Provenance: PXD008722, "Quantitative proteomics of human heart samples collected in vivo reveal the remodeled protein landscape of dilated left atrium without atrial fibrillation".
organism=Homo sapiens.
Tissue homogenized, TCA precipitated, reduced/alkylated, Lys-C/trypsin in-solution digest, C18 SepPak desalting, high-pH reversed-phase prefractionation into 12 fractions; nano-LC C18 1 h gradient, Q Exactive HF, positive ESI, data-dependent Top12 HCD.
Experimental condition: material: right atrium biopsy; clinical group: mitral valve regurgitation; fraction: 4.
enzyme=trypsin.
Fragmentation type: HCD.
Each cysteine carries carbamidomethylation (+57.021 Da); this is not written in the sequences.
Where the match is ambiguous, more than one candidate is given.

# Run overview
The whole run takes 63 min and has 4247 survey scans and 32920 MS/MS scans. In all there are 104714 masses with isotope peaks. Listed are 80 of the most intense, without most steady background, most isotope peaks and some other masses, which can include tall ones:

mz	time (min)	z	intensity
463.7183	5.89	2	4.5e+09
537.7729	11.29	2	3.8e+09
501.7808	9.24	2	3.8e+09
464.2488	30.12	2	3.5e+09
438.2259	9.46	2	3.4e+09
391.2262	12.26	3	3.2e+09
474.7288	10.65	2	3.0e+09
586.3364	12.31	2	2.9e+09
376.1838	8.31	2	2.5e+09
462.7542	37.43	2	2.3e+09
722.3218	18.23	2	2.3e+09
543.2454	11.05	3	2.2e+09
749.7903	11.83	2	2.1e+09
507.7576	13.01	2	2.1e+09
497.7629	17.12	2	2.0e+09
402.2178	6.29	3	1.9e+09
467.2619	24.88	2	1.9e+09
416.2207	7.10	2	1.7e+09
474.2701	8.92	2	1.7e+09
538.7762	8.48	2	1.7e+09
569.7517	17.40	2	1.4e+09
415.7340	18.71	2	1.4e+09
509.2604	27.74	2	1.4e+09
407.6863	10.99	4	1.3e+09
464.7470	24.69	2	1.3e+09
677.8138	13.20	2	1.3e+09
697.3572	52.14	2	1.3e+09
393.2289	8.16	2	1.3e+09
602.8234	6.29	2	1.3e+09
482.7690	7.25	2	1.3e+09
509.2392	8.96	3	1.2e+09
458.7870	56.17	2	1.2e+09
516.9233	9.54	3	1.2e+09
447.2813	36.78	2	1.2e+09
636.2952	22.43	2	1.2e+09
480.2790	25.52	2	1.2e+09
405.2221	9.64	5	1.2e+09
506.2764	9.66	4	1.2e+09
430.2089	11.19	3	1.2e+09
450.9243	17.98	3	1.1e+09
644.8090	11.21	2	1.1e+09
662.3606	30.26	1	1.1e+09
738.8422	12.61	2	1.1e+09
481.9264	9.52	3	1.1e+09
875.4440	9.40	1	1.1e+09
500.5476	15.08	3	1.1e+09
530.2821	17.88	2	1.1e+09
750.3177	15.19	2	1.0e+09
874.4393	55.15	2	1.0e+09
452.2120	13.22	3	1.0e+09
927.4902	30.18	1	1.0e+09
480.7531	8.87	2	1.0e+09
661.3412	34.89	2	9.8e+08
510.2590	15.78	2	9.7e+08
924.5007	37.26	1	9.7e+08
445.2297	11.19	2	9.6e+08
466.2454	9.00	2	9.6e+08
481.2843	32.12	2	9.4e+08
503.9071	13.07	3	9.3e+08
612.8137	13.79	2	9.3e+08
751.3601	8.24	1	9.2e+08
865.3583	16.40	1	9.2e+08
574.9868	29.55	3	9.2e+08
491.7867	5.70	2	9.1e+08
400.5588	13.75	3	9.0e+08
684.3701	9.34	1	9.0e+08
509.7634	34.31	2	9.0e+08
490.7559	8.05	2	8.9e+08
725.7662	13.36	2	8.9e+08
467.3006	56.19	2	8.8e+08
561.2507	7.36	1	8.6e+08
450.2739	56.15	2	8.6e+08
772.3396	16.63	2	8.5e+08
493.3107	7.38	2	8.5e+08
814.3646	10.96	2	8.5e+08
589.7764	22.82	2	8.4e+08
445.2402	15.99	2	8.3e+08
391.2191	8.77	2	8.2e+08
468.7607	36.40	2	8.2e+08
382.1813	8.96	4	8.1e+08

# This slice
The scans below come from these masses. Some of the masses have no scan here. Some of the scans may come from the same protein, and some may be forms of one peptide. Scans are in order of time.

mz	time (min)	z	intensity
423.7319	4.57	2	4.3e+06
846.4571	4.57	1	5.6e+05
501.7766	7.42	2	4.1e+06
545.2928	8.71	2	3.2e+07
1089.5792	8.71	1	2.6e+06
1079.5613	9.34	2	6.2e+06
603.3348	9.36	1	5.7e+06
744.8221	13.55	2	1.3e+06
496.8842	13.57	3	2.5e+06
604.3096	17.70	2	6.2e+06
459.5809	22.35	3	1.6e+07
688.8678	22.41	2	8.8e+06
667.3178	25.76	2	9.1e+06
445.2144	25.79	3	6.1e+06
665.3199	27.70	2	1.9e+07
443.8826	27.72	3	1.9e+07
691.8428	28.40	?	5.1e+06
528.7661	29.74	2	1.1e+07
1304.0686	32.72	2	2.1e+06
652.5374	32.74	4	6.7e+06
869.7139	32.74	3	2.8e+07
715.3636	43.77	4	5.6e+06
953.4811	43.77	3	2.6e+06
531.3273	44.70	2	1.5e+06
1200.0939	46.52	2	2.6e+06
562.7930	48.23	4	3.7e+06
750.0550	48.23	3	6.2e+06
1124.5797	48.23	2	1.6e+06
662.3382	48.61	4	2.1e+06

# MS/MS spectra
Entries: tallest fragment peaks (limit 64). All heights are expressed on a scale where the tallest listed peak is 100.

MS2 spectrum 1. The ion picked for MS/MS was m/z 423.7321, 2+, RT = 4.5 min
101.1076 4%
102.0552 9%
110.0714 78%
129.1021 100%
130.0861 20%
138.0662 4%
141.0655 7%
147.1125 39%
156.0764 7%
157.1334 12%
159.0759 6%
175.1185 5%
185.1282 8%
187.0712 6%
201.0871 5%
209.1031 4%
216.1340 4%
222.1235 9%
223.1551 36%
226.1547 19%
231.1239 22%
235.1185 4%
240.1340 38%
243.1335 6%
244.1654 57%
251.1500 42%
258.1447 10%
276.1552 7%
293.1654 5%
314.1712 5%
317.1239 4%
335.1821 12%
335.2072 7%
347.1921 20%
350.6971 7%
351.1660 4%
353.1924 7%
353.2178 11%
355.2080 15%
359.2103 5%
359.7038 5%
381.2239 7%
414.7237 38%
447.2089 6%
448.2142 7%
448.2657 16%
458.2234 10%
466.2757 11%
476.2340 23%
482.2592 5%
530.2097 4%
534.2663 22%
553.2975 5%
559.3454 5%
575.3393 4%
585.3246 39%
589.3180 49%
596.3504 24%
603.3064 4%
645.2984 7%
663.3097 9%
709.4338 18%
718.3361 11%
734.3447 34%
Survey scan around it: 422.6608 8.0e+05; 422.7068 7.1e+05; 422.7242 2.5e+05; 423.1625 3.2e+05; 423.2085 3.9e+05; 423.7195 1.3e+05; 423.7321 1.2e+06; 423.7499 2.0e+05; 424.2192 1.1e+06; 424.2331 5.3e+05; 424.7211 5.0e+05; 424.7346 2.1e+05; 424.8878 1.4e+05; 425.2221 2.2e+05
Assignments: 147.11 -> y1 +K, 276.16 -> y2 +E, 347.19 -> y3 +A, 476.23 -> y4 +E, 589.32 -> y5 +I, 359.21 -> y6(2+) +K, 258.14 -> b2 +EK, 129.10 -> y1-H2O, 130.09 -> y1-NH3, 458.22 -> y4-H2O, 350.70 -> y6-NH3(2+), 240.13 -> b2-H2O, 353.22 -> b3-H2O, 482.26 -> b4-H2O, 553.30 -> b5-H2O, 102.06 -> a1, 414.72 -> p-H2O(2+), 314.17 -> int IEA, 101.11 -> imm(K)
Best match: EKIEAEK (high)
From: UV excision repair protein RAD23 homolog A (RAD23A, P54725)

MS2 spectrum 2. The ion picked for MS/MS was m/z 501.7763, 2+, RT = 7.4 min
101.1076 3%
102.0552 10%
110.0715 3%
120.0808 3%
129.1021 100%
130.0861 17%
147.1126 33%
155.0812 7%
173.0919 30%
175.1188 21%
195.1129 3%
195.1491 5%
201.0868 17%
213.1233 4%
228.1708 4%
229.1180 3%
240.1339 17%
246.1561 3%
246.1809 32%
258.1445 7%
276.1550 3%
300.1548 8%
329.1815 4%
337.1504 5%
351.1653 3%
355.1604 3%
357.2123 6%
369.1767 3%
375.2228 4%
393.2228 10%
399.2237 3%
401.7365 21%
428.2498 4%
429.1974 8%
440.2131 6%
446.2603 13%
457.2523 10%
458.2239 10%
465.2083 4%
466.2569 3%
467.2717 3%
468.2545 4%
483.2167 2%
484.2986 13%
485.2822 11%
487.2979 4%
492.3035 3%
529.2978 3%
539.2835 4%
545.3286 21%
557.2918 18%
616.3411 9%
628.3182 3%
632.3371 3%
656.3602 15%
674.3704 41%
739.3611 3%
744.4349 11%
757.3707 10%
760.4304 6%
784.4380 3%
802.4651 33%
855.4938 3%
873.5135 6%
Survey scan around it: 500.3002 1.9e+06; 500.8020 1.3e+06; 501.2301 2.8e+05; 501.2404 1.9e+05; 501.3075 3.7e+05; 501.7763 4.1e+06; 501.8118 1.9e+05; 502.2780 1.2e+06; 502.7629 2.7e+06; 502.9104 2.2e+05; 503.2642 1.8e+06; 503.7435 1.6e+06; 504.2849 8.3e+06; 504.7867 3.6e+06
Assignments: 147.11 -> y1 +K, 246.18 -> y2 +V, 375.22 -> y3 +E, 446.26 -> y4 +A, 545.33 -> y5 +V, 674.37 -> y6 +E, 802.47 -> y7 +K, 401.74 -> y7(2+), 466.26 -> y8(2+) +E, 201.09 -> b2 +AE, 329.18 -> b3 +K, 458.22 -> b4 +E, 557.29 -> b5 +V, 757.37 -> b7 +AE, 129.10 -> y1-H2O, 130.09 -> y1-NH3, 228.17 -> y2-H2O, 357.21 -> y3-H2O, 428.25 -> y4-H2O, 656.36 -> y6-H2O, 393.22 -> y7-NH3(2+), 457.25 -> y8-H2O(2+), 440.21 -> b4-H2O, 539.28 -> b5-H2O, 739.36 -> b7-H2O, 173.09 -> a2, 529.30 -> a5, 229.12 -> int EV, 240.13 -> int EK-H2O, 258.14 -> int EK, 300.15 -> int EVA, 399.22 -> int VAEV, 429.20 -> int EVAE, 101.11 -> imm(K), 102.06 -> imm(E)
Best match: AEKEVAEVK (high)
From: Mitochondrial proton/calcium exchanger protein (LETM1, O95202)

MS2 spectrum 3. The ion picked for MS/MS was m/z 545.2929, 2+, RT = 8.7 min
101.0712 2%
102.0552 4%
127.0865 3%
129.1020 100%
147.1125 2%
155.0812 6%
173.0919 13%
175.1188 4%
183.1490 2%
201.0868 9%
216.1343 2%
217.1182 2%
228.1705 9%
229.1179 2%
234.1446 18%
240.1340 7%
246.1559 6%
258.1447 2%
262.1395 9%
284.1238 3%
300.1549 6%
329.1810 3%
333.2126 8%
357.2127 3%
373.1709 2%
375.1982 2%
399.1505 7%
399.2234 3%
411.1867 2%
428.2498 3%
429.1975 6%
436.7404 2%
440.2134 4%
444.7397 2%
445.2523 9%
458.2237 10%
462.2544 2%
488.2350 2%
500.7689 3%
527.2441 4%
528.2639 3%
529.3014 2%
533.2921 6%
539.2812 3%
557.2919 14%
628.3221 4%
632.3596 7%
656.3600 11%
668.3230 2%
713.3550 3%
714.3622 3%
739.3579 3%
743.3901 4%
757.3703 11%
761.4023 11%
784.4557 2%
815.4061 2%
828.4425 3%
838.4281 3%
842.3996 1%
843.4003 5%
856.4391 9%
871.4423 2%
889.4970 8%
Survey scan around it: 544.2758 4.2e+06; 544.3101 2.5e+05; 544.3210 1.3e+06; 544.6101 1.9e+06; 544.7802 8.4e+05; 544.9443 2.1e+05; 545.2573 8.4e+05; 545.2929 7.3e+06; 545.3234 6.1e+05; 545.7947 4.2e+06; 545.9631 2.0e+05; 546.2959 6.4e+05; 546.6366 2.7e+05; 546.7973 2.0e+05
Compared with scan 2, the neutral mass is about 87.03 Da heavier. Recurring here: that scan's b2, b3, b4, b5 and b7. Moved by the same mass: scan 2's y1 to 234.14 (y2 here), y2 to 333.21 (y3 here), y3 to 462.25 (y4 here), y4 to 533.29 (y5 here), y5 to 632.36 (y6 here).
Assignments: 234.14 -> y2 +KS, 333.21 -> y3 +V, 462.25 -> y4 +E, 533.29 -> y5 +A, 632.36 -> y6 +V, 761.40 -> y7 +E, 889.50 -> y8 +K, 445.25 -> y8(2+), 201.09 -> b2 +AE, 329.18 -> b3 +K, 458.22 -> b4 +E, 557.29 -> b5 +V, 757.37 -> b7 +AE, 856.44 -> b8 +V, 216.13 -> y2-H2O, 217.12 -> y2-NH3, 258.14 -> y5-H2O(2+), 743.39 -> y7-H2O, 436.74 -> y8-NH3(2+), 500.77 -> y9-H2O(2+), 440.21 -> b4-H2O, 539.28 -> b5-H2O, 739.36 -> b7-H2O, 838.43 -> b8-H2O, 173.09 -> a2, 828.44 -> a8, 228.17 -> int VK, 229.12 -> int EV, 300.15 -> int EVA, 357.21 -> int KEV, 399.22 -> int VAEV, 428.25 -> int KEVA, 429.20 -> int EVAE, 102.06 -> imm(E)
Best match: AEKEVAEVKS (high)
From: Mitochondrial proton/calcium exchanger protein (LETM1, O95202)

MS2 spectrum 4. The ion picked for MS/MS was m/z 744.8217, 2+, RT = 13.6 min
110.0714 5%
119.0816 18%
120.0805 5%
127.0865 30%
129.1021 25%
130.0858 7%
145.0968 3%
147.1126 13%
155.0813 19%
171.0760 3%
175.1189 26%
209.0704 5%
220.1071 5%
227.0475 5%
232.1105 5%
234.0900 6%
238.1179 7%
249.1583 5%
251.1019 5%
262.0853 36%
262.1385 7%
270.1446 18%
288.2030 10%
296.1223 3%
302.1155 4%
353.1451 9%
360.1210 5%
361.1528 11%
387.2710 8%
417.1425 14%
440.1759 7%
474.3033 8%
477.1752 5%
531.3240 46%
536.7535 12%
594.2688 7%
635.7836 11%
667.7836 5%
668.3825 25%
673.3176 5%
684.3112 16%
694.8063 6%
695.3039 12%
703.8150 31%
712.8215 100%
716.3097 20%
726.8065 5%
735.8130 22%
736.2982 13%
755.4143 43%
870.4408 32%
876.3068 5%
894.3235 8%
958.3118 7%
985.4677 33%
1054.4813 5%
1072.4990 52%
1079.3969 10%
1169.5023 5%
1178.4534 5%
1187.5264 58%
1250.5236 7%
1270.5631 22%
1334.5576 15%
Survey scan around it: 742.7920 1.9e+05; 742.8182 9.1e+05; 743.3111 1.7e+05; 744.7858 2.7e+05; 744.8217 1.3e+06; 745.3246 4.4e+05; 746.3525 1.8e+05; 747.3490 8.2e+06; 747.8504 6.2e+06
Assignments: 175.12 -> y1 +R, 288.20 -> y2 +L, 387.27 -> y3 +V, 474.30 -> y4 +S, 531.32 -> y5 +G, 668.38 -> y6 +H, 755.41 -> y7 +S, 870.44 -> y8 +D, 985.47 -> y9 +D, 1072.50 -> y10 +S, 536.75 -> y10(2+), 1187.53 -> y11 +D, 594.27 -> y11(2+), 1334.56 -> y12 +M[Oxidation], 667.78 -> y12(2+), 716.31 -> y13(2+) +P, 155.08 -> b2 +GP, 302.12 -> b3 +M[Oxidation], 417.14 -> b4 +D, 958.31 -> b9, 1054.48 -> y10-H2O, 1270.56 -> y12-CH4SO, 635.78 -> y12-CH4SO(2+), 684.31 -> y13-CH4SO(2+), 238.12 -> b3-CH4SO, 353.15 -> b4-CH4SO, 440.18 -> b5-CH4SO, 894.32 -> b9-CH4SO, 1250.52 -> b13-CH4SO, 127.09 -> a2, 712.82 -> p-CH4SO(2+), 735.81 -> p-H2O(2+), 360.12 -> int PM[Oxidation]D, 110.07 -> imm(H)
Best match: GPM[Oxidation]DSDDSHGSVLR (high)
From: ATP-dependent (S)-NAD(P)H-hydrate dehydratase (NAXD, Q8IW45)

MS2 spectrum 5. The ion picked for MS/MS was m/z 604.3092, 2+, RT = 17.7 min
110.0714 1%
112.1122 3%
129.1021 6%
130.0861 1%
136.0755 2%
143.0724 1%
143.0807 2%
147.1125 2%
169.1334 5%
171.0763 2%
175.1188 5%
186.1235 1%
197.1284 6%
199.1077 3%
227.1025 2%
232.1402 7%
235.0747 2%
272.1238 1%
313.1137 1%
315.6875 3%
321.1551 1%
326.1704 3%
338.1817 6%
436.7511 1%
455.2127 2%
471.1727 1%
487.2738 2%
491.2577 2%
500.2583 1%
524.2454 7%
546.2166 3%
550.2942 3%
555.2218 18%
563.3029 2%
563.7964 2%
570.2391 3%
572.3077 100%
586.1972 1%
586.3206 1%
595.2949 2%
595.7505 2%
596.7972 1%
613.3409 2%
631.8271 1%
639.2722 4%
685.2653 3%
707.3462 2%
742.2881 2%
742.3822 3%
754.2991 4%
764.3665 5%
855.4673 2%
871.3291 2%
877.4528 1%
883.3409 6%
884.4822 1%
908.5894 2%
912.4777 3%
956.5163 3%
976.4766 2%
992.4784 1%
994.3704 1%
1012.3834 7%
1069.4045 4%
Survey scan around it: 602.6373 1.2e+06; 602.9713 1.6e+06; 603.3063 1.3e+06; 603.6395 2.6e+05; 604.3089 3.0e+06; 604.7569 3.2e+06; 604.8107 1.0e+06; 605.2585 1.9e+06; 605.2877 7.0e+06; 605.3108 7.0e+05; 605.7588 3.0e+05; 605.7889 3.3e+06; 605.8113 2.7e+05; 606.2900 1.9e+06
Assignments: 175.12 -> y1 +R, 232.14 -> y2 +G, 315.69 -> y5(2+) +IRE, 436.75 -> y7(2+) +LE, 487.27 -> y8(2+) +T, 235.07 -> b2 +SM[Oxidation], 976.48 -> b8, 500.26 -> y4-NH3, 613.34 -> y5-NH3, 742.38 -> y6-NH3, 855.47 -> y7-NH3, 956.52 -> y8-NH3, 171.08 -> b2-CH4SO, 272.12 -> b3-CH4SO, 912.48 -> b8-CH4SO, 572.31 -> p-CH4SO(2+)
Best match: SM[Oxidation]TLEIREGR (fairly high)
From: Succinate dehydrogenase [ubiquinone] flavoprotein subunit, mitochondrial (SDHA, P31040)

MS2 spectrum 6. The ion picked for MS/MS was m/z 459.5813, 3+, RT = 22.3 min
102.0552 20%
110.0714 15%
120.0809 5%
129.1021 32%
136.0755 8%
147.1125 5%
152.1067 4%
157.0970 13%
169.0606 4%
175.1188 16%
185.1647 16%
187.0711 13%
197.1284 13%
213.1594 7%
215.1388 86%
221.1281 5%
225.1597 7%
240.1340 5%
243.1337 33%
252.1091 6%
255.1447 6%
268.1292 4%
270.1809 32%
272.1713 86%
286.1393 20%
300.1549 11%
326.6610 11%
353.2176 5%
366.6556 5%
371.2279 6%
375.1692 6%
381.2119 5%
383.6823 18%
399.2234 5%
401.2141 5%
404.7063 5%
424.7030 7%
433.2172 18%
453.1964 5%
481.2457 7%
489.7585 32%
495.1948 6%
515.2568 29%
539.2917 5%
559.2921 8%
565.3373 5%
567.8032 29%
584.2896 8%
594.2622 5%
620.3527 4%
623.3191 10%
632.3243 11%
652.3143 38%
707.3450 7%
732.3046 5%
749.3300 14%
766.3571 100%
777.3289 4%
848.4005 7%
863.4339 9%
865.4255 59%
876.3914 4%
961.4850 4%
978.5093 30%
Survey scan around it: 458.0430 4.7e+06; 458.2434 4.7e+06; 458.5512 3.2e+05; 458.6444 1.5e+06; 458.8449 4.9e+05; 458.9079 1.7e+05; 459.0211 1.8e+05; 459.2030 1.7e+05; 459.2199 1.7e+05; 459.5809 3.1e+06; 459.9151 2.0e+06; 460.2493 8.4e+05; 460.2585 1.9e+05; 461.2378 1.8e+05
Assignments: 175.12 -> y1 +R, 272.17 -> y2 +P, 401.21 -> y3 +E, 515.26 -> y4 +N, 652.31 -> y5 +H, 326.66 -> y5(2+), 766.36 -> y6 +N, 383.68 -> y6(2+), 865.43 -> y7 +V, 433.22 -> y7(2+), 978.51 -> y8 +L, 489.76 -> y8(2+), 539.29 -> y9(2+) +V, 567.80 -> y10(2+) +G, 632.32 -> y11(2+) +E, 243.13 -> b2 +LE, 300.15 -> b3 +G, 399.22 -> b4 +V, 255.14 -> y2-NH3, 749.33 -> y6-NH3, 375.17 -> y6-NH3(2+), 848.40 -> y7-NH3, 424.70 -> y7-NH3(2+), 961.49 -> y8-NH3, 481.25 -> y8-NH3(2+), 559.29 -> y10-NH3(2+), 623.32 -> y11-H2O(2+), 381.21 -> b4-H2O, 215.14 -> a2, 371.23 -> a4, 129.10 -> int GV-CO, 157.10 -> int GV, 169.06 -> int EG-H2O, 185.16 -> int VL-CO, 187.07 -> int EG, 213.16 -> int VL, 252.11 -> int NH, 268.13 -> int EGV-H2O, 270.18 -> int GVL, 286.14 -> int EGV, 495.19 -> int NHNE, 102.06 -> imm(E), 110.07 -> imm(H)
Best match: LEGVLVNHNEPR (high)
From: Myopalladin (MYPN, Q86TC9)

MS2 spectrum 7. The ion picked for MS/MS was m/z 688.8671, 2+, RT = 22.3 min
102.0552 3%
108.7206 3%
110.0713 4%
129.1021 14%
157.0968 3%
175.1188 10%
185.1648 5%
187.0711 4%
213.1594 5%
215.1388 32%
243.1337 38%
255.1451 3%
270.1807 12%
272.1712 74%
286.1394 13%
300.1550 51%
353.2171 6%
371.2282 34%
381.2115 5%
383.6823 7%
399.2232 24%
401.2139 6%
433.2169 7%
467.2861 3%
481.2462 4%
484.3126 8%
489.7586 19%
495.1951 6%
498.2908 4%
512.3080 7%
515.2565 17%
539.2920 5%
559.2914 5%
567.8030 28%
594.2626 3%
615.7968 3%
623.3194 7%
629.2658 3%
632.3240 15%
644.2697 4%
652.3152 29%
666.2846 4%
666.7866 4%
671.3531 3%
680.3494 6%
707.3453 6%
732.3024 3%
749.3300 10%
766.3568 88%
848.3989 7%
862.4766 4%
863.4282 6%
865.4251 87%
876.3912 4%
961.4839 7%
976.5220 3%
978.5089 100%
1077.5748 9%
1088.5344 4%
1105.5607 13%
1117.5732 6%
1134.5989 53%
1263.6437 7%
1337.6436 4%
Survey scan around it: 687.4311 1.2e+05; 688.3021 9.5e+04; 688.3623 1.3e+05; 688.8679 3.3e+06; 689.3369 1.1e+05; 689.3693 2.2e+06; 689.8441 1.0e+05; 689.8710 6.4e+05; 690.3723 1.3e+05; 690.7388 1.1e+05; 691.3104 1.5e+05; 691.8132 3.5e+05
Same neutral mass as scan 6, in a different charge state and at about the same time. The peaks in common include that scan's y6(2+), y7, y7(2+), y8, y8(2+), y9(2+), y10(2+) and y11(2+).
Assignments: 175.12 -> y1 +R, 272.17 -> y2 +P, 401.21 -> y3 +E, 515.26 -> y4 +N, 652.32 -> y5 +H, 766.36 -> y6 +N, 383.68 -> y6(2+), 865.43 -> y7 +V, 433.22 -> y7(2+), 978.51 -> y8 +L, 489.76 -> y8(2+), 1077.57 -> y9 +V, 539.29 -> y9(2+), 1134.60 -> y10 +G, 567.80 -> y10(2+), 1263.64 -> y11 +E, 632.32 -> y11(2+), 243.13 -> b2 +LE, 300.16 -> b3 +G, 399.22 -> b4 +V, 512.31 -> b5 +L, 862.48 -> b8 +VNH, 976.52 -> b9 +N, 1105.56 -> b10 +E, 255.15 -> y2-NH3, 749.33 -> y6-NH3, 848.40 -> y7-NH3, 961.48 -> y8-NH3, 481.25 -> y8-NH3(2+), 1117.57 -> y10-NH3, 559.29 -> y10-NH3(2+), 623.32 -> y11-H2O(2+), 381.21 -> b4-H2O, 1088.53 -> b10-NH3, 215.14 -> a2, 371.23 -> a4, 484.31 -> a5, 680.35 -> p-NH3(2+), 129.10 -> int GV-CO, 157.10 -> int GV, 185.16 -> int VL-CO, 187.07 -> int EG, 213.16 -> int VL, 270.18 -> int GVL, 286.14 -> int EGV, 495.20 -> int NHNE, 102.06 -> imm(E), 110.07 -> imm(H)
Best match: LEGVLVNHNEPR (high)
From: Myopalladin (MYPN, Q86TC9)

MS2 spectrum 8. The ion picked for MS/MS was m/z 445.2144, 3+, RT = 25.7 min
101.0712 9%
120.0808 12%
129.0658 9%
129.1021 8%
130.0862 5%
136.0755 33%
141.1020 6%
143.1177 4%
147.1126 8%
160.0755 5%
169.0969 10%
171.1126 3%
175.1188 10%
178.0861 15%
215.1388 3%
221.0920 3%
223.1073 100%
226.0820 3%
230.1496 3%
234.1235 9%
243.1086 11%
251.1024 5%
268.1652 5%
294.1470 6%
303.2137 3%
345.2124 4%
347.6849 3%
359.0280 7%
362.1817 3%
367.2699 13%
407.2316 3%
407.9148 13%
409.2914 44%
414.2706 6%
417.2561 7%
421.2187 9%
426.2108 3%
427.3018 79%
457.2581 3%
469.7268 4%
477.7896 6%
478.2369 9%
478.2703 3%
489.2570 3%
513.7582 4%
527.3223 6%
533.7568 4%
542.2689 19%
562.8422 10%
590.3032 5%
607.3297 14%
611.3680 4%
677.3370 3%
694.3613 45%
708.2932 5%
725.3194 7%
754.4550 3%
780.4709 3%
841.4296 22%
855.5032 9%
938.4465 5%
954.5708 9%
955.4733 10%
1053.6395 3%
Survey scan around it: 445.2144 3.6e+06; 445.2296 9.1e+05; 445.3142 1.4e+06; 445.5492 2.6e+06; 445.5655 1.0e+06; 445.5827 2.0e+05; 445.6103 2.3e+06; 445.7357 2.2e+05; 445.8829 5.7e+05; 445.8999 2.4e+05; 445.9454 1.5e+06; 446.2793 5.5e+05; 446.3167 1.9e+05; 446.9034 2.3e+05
Assignments: 175.12 -> y1 +R, 303.21 -> y2 +K, 417.26 -> y3 +N, 607.33 -> y4 +W[Trp->Kynurenin], 694.36 -> y5 +S, 347.68 -> y5(2+), 841.43 -> y6 +F, 421.22 -> y6(2+), 955.47 -> y7 +N, 478.24 -> y7(2+), 513.76 -> y8(2+) +A, 542.27 -> y9(2+) +G, 251.10 -> b2 +SY, 590.30 -> y4-NH3, 677.34 -> y5-NH3, 938.45 -> y7-NH3, 469.73 -> y7-NH3(2+), 533.76 -> y9-NH3(2+), 223.11 -> a2, 101.07 -> int GA-CO, 129.07 -> int GA, 221.09 -> int YG, 243.11 -> int GAN, 120.08 -> imm(F), 136.08 -> imm(Y)
Best match: SYGANFSW[Trp->Kynurenin]NKR (fairly high)
From: NADH dehydrogenase [ubiquinone] iron-sulfur protein 4, mitochondrial (NDUFS4, O43181)

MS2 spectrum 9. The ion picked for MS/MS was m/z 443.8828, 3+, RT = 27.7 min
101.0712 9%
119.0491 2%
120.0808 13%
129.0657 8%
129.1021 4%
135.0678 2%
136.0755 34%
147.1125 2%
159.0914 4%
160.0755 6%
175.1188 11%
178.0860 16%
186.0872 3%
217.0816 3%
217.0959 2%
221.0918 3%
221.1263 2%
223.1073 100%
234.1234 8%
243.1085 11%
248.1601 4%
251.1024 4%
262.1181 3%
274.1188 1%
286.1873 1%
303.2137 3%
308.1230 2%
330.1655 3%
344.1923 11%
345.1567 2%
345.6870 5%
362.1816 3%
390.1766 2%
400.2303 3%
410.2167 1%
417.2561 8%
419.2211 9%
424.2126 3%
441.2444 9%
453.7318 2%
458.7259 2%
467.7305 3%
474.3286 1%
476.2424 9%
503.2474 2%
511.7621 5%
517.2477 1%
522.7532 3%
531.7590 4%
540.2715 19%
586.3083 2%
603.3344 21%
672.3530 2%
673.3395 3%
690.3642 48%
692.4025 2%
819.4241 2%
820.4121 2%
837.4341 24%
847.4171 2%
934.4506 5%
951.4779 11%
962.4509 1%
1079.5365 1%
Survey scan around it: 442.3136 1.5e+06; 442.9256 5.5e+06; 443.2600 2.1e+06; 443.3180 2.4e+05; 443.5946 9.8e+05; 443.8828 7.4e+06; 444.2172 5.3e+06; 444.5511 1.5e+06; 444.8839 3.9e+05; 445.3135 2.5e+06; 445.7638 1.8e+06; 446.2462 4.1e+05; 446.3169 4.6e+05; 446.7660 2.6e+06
Against scan 8, this peptide measures about 3.99 Da lighter. The peaks in common include scan 8's b2, y1, y2 and y3. Shifted by that mass, divided by the ion's charge: that scan's y4 to 603.33, y5 to 690.36, y5(2+) to 345.69, y6 to 837.43, y6(2+) to 419.22.
Assignments: 175.12 -> y1 +R, 303.21 -> y2 +K, 417.26 -> y3 +N, 603.33 -> y4 +W, 690.36 -> y5 +S, 345.69 -> y5(2+), 837.43 -> y6 +F, 419.22 -> y6(2+), 951.48 -> y7 +N, 476.24 -> y7(2+), 511.76 -> y8(2+) +A, 1079.54 -> y9 +G, 540.27 -> y9(2+), 251.10 -> b2 +SY, 308.12 -> b3 +G, 286.19 -> y2-NH3, 400.23 -> y3-NH3, 586.31 -> y4-NH3, 672.35 -> y5-H2O, 673.34 -> y5-NH3, 819.42 -> y6-H2O, 820.41 -> y6-NH3, 410.22 -> y6-H2O(2+), 934.45 -> y7-NH3, 467.73 -> y7-NH3(2+), 503.25 -> y8-NH3(2+), 531.76 -> y9-NH3(2+), 223.11 -> a2, 101.07 -> int GA-CO, 129.07 -> int GA, 186.09 -> int AN, 221.09 -> int YG, 234.12 -> int NF-CO, 243.11 -> int GAN, 262.12 -> int NF, 274.12 -> int SW, 390.18 -> int GANF, 120.08 -> imm(F), 136.08 -> imm(Y), 159.09 -> imm(W)
Best match: SYGANFSWNKR (high)
From: NADH dehydrogenase [ubiquinone] iron-sulfur protein 4, mitochondrial (NDUFS4, O43181)

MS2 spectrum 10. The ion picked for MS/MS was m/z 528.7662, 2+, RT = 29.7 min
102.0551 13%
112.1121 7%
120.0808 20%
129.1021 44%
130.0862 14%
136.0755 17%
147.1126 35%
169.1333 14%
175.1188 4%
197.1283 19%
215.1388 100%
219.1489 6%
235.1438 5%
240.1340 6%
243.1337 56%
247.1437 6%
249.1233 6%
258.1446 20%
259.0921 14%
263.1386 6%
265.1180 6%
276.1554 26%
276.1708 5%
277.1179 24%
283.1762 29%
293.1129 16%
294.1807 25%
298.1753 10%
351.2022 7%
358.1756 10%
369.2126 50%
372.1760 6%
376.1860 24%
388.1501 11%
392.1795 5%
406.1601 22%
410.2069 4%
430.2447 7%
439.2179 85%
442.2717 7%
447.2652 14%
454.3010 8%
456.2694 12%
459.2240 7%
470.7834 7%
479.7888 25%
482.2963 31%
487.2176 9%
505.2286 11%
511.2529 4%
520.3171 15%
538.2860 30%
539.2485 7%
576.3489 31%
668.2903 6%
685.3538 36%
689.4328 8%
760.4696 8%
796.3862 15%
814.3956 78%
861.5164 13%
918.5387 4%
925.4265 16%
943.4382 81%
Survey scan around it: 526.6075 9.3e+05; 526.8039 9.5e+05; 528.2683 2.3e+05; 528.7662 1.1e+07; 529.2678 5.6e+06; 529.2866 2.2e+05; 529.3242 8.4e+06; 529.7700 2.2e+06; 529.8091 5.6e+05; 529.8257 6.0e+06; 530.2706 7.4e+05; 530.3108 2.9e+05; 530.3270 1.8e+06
Assignments: 147.11 -> y1 +K, 276.16 -> y2 +E, 439.22 -> y3 +Y, 538.29 -> y4 +V, 685.35 -> y5 +F, 814.40 -> y6 +E, 943.44 -> y7 +E, 243.13 -> b2 +IE, 372.18 -> b3 +E, 129.10 -> y1-H2O, 130.09 -> y1-NH3, 258.14 -> y2-H2O, 796.39 -> y6-H2O, 925.43 -> y7-H2O, 215.14 -> a2, 219.15 -> int FV-CO, 235.14 -> int VY-CO, 247.14 -> int FV, 249.12 -> int EF-CO, 259.09 -> int EE, 263.14 -> int VY, 265.12 -> int YE-CO, 277.12 -> int EF, 293.11 -> int YE, 358.18 -> int EFV-H2O, 376.19 -> int EFV, 388.15 -> int EEF-H2O, 392.18 -> int VYE, 406.16 -> int EEF, 410.21 -> int FVY, 505.23 -> int EEFV, 539.25 -> int EFVY, 102.06 -> imm(E), 120.08 -> imm(F), 136.08 -> imm(Y)
Best match: IEEFVYEK (high)
From: Endophilin-B1 (SH3GLB1, Q9Y371)

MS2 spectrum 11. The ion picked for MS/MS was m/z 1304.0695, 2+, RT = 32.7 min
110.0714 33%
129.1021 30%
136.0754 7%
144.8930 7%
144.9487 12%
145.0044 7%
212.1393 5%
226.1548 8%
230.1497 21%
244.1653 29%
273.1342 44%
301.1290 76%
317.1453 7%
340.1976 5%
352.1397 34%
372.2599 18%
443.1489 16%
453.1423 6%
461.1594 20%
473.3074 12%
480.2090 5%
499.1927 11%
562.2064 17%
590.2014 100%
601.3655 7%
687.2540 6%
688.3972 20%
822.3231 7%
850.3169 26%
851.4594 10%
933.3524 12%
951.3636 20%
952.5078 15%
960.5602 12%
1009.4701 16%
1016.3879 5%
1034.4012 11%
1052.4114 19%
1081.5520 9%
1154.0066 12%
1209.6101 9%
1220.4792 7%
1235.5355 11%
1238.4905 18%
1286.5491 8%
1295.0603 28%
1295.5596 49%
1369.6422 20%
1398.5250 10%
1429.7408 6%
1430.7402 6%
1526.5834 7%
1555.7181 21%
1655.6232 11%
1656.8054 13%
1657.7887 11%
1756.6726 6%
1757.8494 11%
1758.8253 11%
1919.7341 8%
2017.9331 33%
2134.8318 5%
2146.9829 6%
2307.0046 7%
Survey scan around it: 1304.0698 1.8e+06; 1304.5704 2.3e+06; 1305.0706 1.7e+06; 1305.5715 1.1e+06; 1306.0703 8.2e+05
Assignments: 244.17 -> y2 +PK, 372.26 -> y3 +K, 473.31 -> y4 +T, 601.37 -> y5 +Q, 688.40 -> y6 +S, 851.46 -> y7 +Y, 952.51 -> y8 +T, 1081.55 -> y9 +E, 1209.61 -> y10 +Q, 1369.64 -> y11 +C, 1555.72 -> y12 +W, 2017.93 -> y16, 1009.47 -> y16(2+), 2146.98 -> y17 +E, 2307.00 -> y18 +C, 1154.01 -> y18(2+), 1235.54 -> y19(2+) +Y, 301.13 -> b2 +HY, 461.16 -> b3 +C, 590.20 -> b4 +E, 687.25 -> b5 +P, 850.32 -> b6 +Y, 951.36 -> b7 +T, 1052.41 -> b8 +T, 1238.49 -> b9 +W, 1398.53 -> b10 +C, 1526.58 -> b11 +Q, 1655.62 -> b12 +E, 1756.67 -> b13 +T, 1919.73 -> b14 +Y, 2134.83 -> b16 +SQ, 129.10 -> y1-H2O, 226.15 -> y2-H2O, 443.15 -> b3-H2O, 933.35 -> b7-H2O, 1034.40 -> b8-H2O, 1220.48 -> b9-H2O, 273.13 -> a2, 562.21 -> a4, 822.32 -> a6, 1295.06 -> p-H2O(2+), 1295.56 -> p-NH3(2+), 212.14 -> int TK-H2O, 230.15 -> int TK, 317.15 -> int SQT, 453.14 -> int YCE, 480.21 -> int TYSQ, 110.07 -> imm(H), 136.08 -> imm(Y)
Best match: HYCEPYTTWCQETYSQTKPK (high)
From: MICOS complex subunit MIC26 (APOO, Q9BUR5)

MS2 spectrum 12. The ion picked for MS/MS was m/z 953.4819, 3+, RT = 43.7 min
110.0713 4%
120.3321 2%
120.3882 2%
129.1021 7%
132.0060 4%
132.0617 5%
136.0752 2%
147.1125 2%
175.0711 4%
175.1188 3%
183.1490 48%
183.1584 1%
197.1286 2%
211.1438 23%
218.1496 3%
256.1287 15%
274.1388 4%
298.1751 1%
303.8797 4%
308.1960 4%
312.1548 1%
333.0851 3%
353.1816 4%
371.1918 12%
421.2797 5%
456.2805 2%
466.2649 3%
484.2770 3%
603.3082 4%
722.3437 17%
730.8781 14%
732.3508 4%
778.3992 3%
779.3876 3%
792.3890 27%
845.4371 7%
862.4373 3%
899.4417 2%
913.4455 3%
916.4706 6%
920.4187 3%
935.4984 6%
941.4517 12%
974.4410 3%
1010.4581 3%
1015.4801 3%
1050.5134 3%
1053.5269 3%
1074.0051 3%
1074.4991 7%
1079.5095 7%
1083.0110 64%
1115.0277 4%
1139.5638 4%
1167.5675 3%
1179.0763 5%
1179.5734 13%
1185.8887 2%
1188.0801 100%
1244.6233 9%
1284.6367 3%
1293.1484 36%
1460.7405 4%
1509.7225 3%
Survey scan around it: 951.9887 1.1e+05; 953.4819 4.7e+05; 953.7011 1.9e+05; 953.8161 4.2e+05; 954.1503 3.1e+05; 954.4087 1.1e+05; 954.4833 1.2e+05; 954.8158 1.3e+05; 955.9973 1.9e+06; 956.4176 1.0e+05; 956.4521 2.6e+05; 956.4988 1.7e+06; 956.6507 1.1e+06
Assignments: 147.11 -> y1 +K, 218.15 -> y2 +A, 603.31 -> y5 +QQE, 732.35 -> y6 +E, 845.44 -> y7 +L, 916.47 -> y8 +A, 1053.53 -> y9 +H, 1167.57 -> y10 +N, 1509.72 -> y13 +NEV, 941.45 -> y16(2+) +TRD, 1083.01 -> y19(2+) +PAD, 1139.56 -> y20(2+) +I, 1188.08 -> y21(2+) +P, 1244.62 -> y22(2+) +I, 1293.15 -> y23(2+) +P, 862.44 -> y23(3+), 175.07 -> b2 +SS, 274.14 -> b3 +V, 371.19 -> b4 +P, 484.28 -> b5 +I, 129.10 -> y1-H2O, 899.44 -> y8-NH3, 1074.01 -> y19-H2O(2+), 1074.50 -> y19-NH3(2+), 1179.08 -> y21-H2O(2+), 1179.57 -> y21-NH3(2+), 1284.64 -> y23-NH3(2+), 256.13 -> b3-H2O, 353.18 -> b4-H2O, 466.26 -> b5-H2O, 456.28 -> a5, 183.15 -> int PI-CO, 197.13 -> int VP, 211.14 -> int PI, 308.20 -> int PIP, 421.28 -> int PIPI, 110.07 -> imm(H)
Best match: SSVPIPIPADTRDNEVNHALEQQEAK (high)
From: Myopalladin (MYPN, Q86TC9)

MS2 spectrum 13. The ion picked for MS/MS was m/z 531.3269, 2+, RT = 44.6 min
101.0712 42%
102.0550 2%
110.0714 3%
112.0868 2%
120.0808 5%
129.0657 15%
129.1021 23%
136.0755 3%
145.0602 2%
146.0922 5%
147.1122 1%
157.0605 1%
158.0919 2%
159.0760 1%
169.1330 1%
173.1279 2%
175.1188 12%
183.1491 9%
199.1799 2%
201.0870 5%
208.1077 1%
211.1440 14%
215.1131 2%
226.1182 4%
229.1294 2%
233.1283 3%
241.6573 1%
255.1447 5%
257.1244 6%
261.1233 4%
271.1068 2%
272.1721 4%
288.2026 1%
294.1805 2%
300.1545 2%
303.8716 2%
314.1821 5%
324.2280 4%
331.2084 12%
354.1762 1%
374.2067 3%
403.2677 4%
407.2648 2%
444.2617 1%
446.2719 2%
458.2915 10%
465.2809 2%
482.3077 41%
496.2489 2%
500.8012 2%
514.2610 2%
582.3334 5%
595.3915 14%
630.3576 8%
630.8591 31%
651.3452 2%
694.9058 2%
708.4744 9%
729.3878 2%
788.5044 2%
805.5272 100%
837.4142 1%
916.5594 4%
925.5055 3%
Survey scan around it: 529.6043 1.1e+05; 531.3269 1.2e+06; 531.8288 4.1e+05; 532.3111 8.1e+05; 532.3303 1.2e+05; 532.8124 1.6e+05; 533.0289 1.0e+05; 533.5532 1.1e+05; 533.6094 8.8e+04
Assignments: 175.12 -> y1 +R, 272.17 -> y2 +P, 482.31 -> y4 +PL, 595.39 -> y5 +L, 708.47 -> y6 +L, 805.53 -> y7 +P, 403.27 -> y7(2+), 129.07 -> b2 +GA, 257.12 -> b3 +Q, 354.18 -> b4 +P, 158.09 -> y1-NH3, 255.14 -> y2-NH3, 465.28 -> y4-NH3, 788.50 -> y7-NH3, 916.56 -> y8-NH3, 101.07 -> a2, 229.13 -> a3, 183.15 -> int PL-CO, 211.14 -> int PL, 226.12 -> int QP, 324.23 -> int PLL, 112.09 -> imm(R-NH3)
Best match: GAQPLLPLPR (high)
From: Isoform 2 of Diacylglycerol kinase zeta (DGKZ, Q13574-1)

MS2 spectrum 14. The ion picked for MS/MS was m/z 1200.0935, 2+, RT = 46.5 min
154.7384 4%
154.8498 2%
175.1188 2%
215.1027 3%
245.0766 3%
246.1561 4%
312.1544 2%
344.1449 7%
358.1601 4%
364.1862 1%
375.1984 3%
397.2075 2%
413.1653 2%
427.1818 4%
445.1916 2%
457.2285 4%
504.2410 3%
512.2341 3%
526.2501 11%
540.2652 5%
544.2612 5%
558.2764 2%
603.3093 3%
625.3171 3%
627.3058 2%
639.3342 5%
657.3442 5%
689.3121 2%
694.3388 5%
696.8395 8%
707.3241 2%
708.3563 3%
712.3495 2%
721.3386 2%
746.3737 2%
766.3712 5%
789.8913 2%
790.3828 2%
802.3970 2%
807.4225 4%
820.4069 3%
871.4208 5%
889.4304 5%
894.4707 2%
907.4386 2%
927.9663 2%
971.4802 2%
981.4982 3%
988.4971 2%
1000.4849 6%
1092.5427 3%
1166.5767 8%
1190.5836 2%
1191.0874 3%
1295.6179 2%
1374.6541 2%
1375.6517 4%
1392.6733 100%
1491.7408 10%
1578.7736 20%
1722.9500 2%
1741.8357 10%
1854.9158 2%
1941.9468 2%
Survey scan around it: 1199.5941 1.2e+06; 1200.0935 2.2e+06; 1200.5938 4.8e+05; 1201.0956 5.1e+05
Assignments: 175.12 -> y1 +R, 246.16 -> y2 +A, 375.20 -> y3 +E, 504.24 -> y4 +E, 603.31 -> y5 +V, 766.37 -> y6 +Y, 894.47 -> y7 +K, 981.50 -> y8 +S, 1166.58 -> y10 +GQ, 1295.62 -> y11 +E, 1392.67 -> y12 +P, 696.84 -> y12(2+), 1491.74 -> y13 +V, 746.37 -> y13(2+), 1578.77 -> y14 +S, 789.89 -> y14(2+), 1741.84 -> y15 +Y, 871.42 -> y15(2+), 1854.92 -> y16 +L, 927.97 -> y16(2+), 1941.95 -> y17 +S, 971.48 -> y17(2+), 1092.54 -> y19(2+) +EL, 215.10 -> b2 +VD, 344.14 -> b3 +E, 457.23 -> b4 +L, 544.26 -> b5 +S, 657.34 -> b6 +L, 820.41 -> b7 +Y, 907.44 -> b8 +S, 1374.65 -> y12-H2O, 1375.65 -> y12-NH3, 526.25 -> b5-H2O, 639.33 -> b6-H2O, 802.40 -> b7-H2O, 889.43 -> b8-H2O, 988.50 -> b9-H2O, 1190.58 -> p-H2O(2+), 1191.09 -> p-NH3(2+), 245.08 -> int DE, 358.16 -> int DEL, 364.19 -> int SLY, 445.19 -> int DELS, 627.31 -> int PEGQSK
Best match: VDELSLYSVPEGQSKYVEEAR selected as M+1 (high)
From: MICOS complex subunit MIC26 (APOO, Q9BUR5)

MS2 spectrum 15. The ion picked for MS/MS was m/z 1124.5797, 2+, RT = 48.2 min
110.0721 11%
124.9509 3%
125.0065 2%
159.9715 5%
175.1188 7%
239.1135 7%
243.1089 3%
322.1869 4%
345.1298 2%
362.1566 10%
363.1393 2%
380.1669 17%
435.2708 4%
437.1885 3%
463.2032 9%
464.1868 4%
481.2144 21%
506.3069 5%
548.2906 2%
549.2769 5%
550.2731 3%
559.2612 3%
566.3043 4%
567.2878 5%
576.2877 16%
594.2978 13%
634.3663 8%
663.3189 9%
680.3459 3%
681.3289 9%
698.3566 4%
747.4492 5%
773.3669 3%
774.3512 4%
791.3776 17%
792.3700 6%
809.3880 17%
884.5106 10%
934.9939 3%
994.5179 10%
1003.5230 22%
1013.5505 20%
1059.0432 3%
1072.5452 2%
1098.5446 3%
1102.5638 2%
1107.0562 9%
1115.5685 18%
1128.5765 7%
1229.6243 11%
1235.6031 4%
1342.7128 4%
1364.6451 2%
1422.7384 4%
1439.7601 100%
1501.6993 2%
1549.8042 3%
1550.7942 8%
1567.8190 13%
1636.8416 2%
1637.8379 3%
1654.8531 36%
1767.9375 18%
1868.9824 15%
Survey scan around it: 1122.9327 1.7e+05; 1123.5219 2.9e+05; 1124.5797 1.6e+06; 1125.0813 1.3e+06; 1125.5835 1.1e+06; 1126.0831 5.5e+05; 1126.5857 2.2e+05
Assignments: 175.12 -> y1 +R, 322.19 -> y2 +F, 435.27 -> y3 +L, 506.31 -> y4 +A, 634.37 -> y5 +Q, 747.45 -> y6 +L, 884.51 -> y7 +H, 1013.55 -> y8 +E, 1128.58 -> y9 +D, 1229.62 -> y10 +T, 1342.71 -> y11 +L, 1439.76 -> y12 +P, 1567.82 -> y13 +Q, 1654.85 -> y14 +S, 1767.94 -> y15 +L, 1868.98 -> y16 +T, 934.99 -> y16(2+), 1003.52 -> y17(2+) +H, 243.11 -> b2 +NQ, 380.17 -> b3 +H, 481.21 -> b4 +T, 594.30 -> b5 +L, 681.33 -> b6 +S, 809.39 -> b7 +Q, 1235.60 -> b11, 1364.65 -> b12 +E, 1501.70 -> b13 +H, 1422.74 -> y12-NH3, 1549.80 -> y13-H2O, 1550.79 -> y13-NH3, 1636.84 -> y14-H2O, 1637.84 -> y14-NH3, 994.52 -> y17-H2O(2+), 1059.04 -> y18-NH3(2+), 362.16 -> b3-H2O, 363.14 -> b3-NH3, 463.20 -> b4-H2O, 464.19 -> b4-NH3, 576.29 -> b5-H2O, 663.32 -> b6-H2O, 791.38 -> b7-H2O, 1102.56 -> b10-H2O, 566.30 -> a5, 1115.57 -> p-H2O(2+), 239.11 -> int HT, 110.07 -> imm(H)
Best match: NQHTLSQPLTDEHLQALFR (high)
From: EPM2A-interacting protein 1 (EPM2AIP1, Q7L775)

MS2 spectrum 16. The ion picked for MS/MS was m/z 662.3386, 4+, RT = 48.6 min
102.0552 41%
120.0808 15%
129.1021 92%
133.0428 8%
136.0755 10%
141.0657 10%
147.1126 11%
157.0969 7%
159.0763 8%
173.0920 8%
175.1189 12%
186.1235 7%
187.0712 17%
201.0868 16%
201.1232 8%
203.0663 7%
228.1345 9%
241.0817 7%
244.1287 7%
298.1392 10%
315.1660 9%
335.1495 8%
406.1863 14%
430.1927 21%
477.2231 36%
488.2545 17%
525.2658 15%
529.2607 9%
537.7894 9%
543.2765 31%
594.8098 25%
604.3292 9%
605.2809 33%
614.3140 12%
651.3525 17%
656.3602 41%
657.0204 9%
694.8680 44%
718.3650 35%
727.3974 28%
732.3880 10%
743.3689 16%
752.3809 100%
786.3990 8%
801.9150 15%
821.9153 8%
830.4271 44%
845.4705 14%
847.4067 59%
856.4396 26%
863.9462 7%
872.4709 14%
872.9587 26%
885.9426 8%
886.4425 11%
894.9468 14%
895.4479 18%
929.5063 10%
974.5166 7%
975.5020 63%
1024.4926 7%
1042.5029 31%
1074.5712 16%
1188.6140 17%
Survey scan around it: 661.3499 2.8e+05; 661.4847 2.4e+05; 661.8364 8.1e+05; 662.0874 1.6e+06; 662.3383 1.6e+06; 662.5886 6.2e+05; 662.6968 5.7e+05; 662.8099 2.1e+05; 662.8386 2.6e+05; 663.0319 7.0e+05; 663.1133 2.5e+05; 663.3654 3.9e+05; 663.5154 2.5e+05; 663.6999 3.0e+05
Assignments: 175.12 -> y1 +R, 335.15 -> y2 +C, 406.19 -> y3 +A, 477.22 -> y4 +A, 605.28 -> y5 +Q, 718.37 -> y6 +L, 847.41 -> y7 +E, 975.50 -> y8 +K, 488.25 -> y8(2+), 1074.57 -> y9 +V, 537.79 -> y9(2+), 1188.61 -> y10 +N, 594.81 -> y10(2+), 651.35 -> y11(2+) +L, 694.87 -> y12(2+) +S, 752.38 -> y13(2+) +D, 801.92 -> y14(2+) +V, 830.43 -> y15(2+) +G, 894.95 -> y16(2+) +E, 187.07 -> b2 +AD, 430.19 -> b4 +DK, 543.28 -> b5 +L, 656.36 -> b6 +I, 727.40 -> b7 +A, 856.44 -> b8 +E, 1042.50 -> b10 +EG, 821.92 -> y15-NH3(2+), 885.94 -> y16-H2O(2+), 886.44 -> y16-NH3(2+), 525.27 -> b5-H2O, 1024.49 -> b10-H2O, 159.08 -> a2, 129.10 -> int GV-CO, 157.10 -> int GV, 173.09 -> int AE-CO, 201.09 -> int AE, 201.12 -> int SL, 203.07 -> int DS, 228.13 -> int LN, 244.13 -> int DK, 315.17 -> int SLN, 102.06 -> imm(E), 133.04 -> imm(C(cam)), 895.45 -> y16(2+)+i
Best match: ADDKLIAEEGVDSLNVKELQAACR selected as M+2 (high)
From: Mitochondrial proton/calcium exchanger protein (LETM1, O95202)

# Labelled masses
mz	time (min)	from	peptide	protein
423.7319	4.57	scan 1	EKIEAEK	RAD23A
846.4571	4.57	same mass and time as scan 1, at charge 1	EKIEAEK	RAD23A
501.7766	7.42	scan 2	AEKEVAEVK	LETM1
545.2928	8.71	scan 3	AEKEVAEVKS	LETM1
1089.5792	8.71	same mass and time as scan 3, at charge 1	AEKEVAEVKS	LETM1
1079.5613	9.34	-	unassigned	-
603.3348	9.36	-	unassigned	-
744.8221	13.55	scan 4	GPM[Oxidation]DSDDSHGSVLR	NAXD
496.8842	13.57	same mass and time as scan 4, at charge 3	GPM[Oxidation]DSDDSHGSVLR	NAXD
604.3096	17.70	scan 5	SM[Oxidation]TLEIREGR	SDHA
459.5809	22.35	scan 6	LEGVLVNHNEPR	MYPN
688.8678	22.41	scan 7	LEGVLVNHNEPR	MYPN
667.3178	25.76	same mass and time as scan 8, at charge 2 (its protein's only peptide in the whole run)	SYGANFSW[Trp->Kynurenin]NKR	NDUFS4 (rests on one peptide)
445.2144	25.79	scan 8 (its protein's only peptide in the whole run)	SYGANFSW[Trp->Kynurenin]NKR	NDUFS4 (rests on one peptide)
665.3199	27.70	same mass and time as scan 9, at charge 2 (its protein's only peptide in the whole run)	SYGANFSWNKR	NDUFS4 (rests on one peptide)
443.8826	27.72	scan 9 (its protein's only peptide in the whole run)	SYGANFSWNKR	NDUFS4 (rests on one peptide)
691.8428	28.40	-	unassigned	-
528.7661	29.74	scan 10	IEEFVYEK	SH3GLB1
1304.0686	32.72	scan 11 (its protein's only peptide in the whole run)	HYCEPYTTWCQETYSQTKPK	APOO (rests on one peptide)
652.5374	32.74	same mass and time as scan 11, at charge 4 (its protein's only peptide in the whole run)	HYCEPYTTWCQETYSQTKPK	APOO (rests on one peptide)
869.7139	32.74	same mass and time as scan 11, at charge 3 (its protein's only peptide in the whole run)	HYCEPYTTWCQETYSQTKPK	APOO (rests on one peptide)
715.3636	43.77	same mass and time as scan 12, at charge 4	SSVPIPIPADTRDNEVNHALEQQEAK	MYPN
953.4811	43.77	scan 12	SSVPIPIPADTRDNEVNHALEQQEAK	MYPN
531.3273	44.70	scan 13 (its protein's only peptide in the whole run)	GAQPLLPLPR	DGKZ (rests on one peptide)
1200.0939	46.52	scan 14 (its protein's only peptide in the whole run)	VDELSLYSVPEGQSKYVEEAR selected as M+1	APOO (rests on one peptide)
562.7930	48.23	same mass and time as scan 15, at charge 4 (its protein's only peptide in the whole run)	NQHTLSQPLTDEHLQALFR	EPM2AIP1 (rests on one peptide)
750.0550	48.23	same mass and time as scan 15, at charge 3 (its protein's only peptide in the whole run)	NQHTLSQPLTDEHLQALFR	EPM2AIP1 (rests on one peptide)
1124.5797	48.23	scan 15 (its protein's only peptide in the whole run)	NQHTLSQPLTDEHLQALFR	EPM2AIP1 (rests on one peptide)
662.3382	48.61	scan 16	ADDKLIAEEGVDSLNVKELQAACR selected as M+2	LETM1

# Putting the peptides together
- Scans 2, 3 and 16: 3 peptides of Mitochondrial proton/calcium exchanger protein (LETM1, O95202). These scans cover residues 357-380 and 730-739 of its 739 residues.
- Scans 6, 7 and 12: 2 peptides of Myopalladin (MYPN, Q86TC9). These scans cover residues 209-234 and 578-589 of its 1320 residues.
- Scans 11 and 14: 2 peptides of MICOS complex subunit MIC26 (APOO, Q9BUR5). These scans cover residues 37-57 and 69-88 of its 198 residues.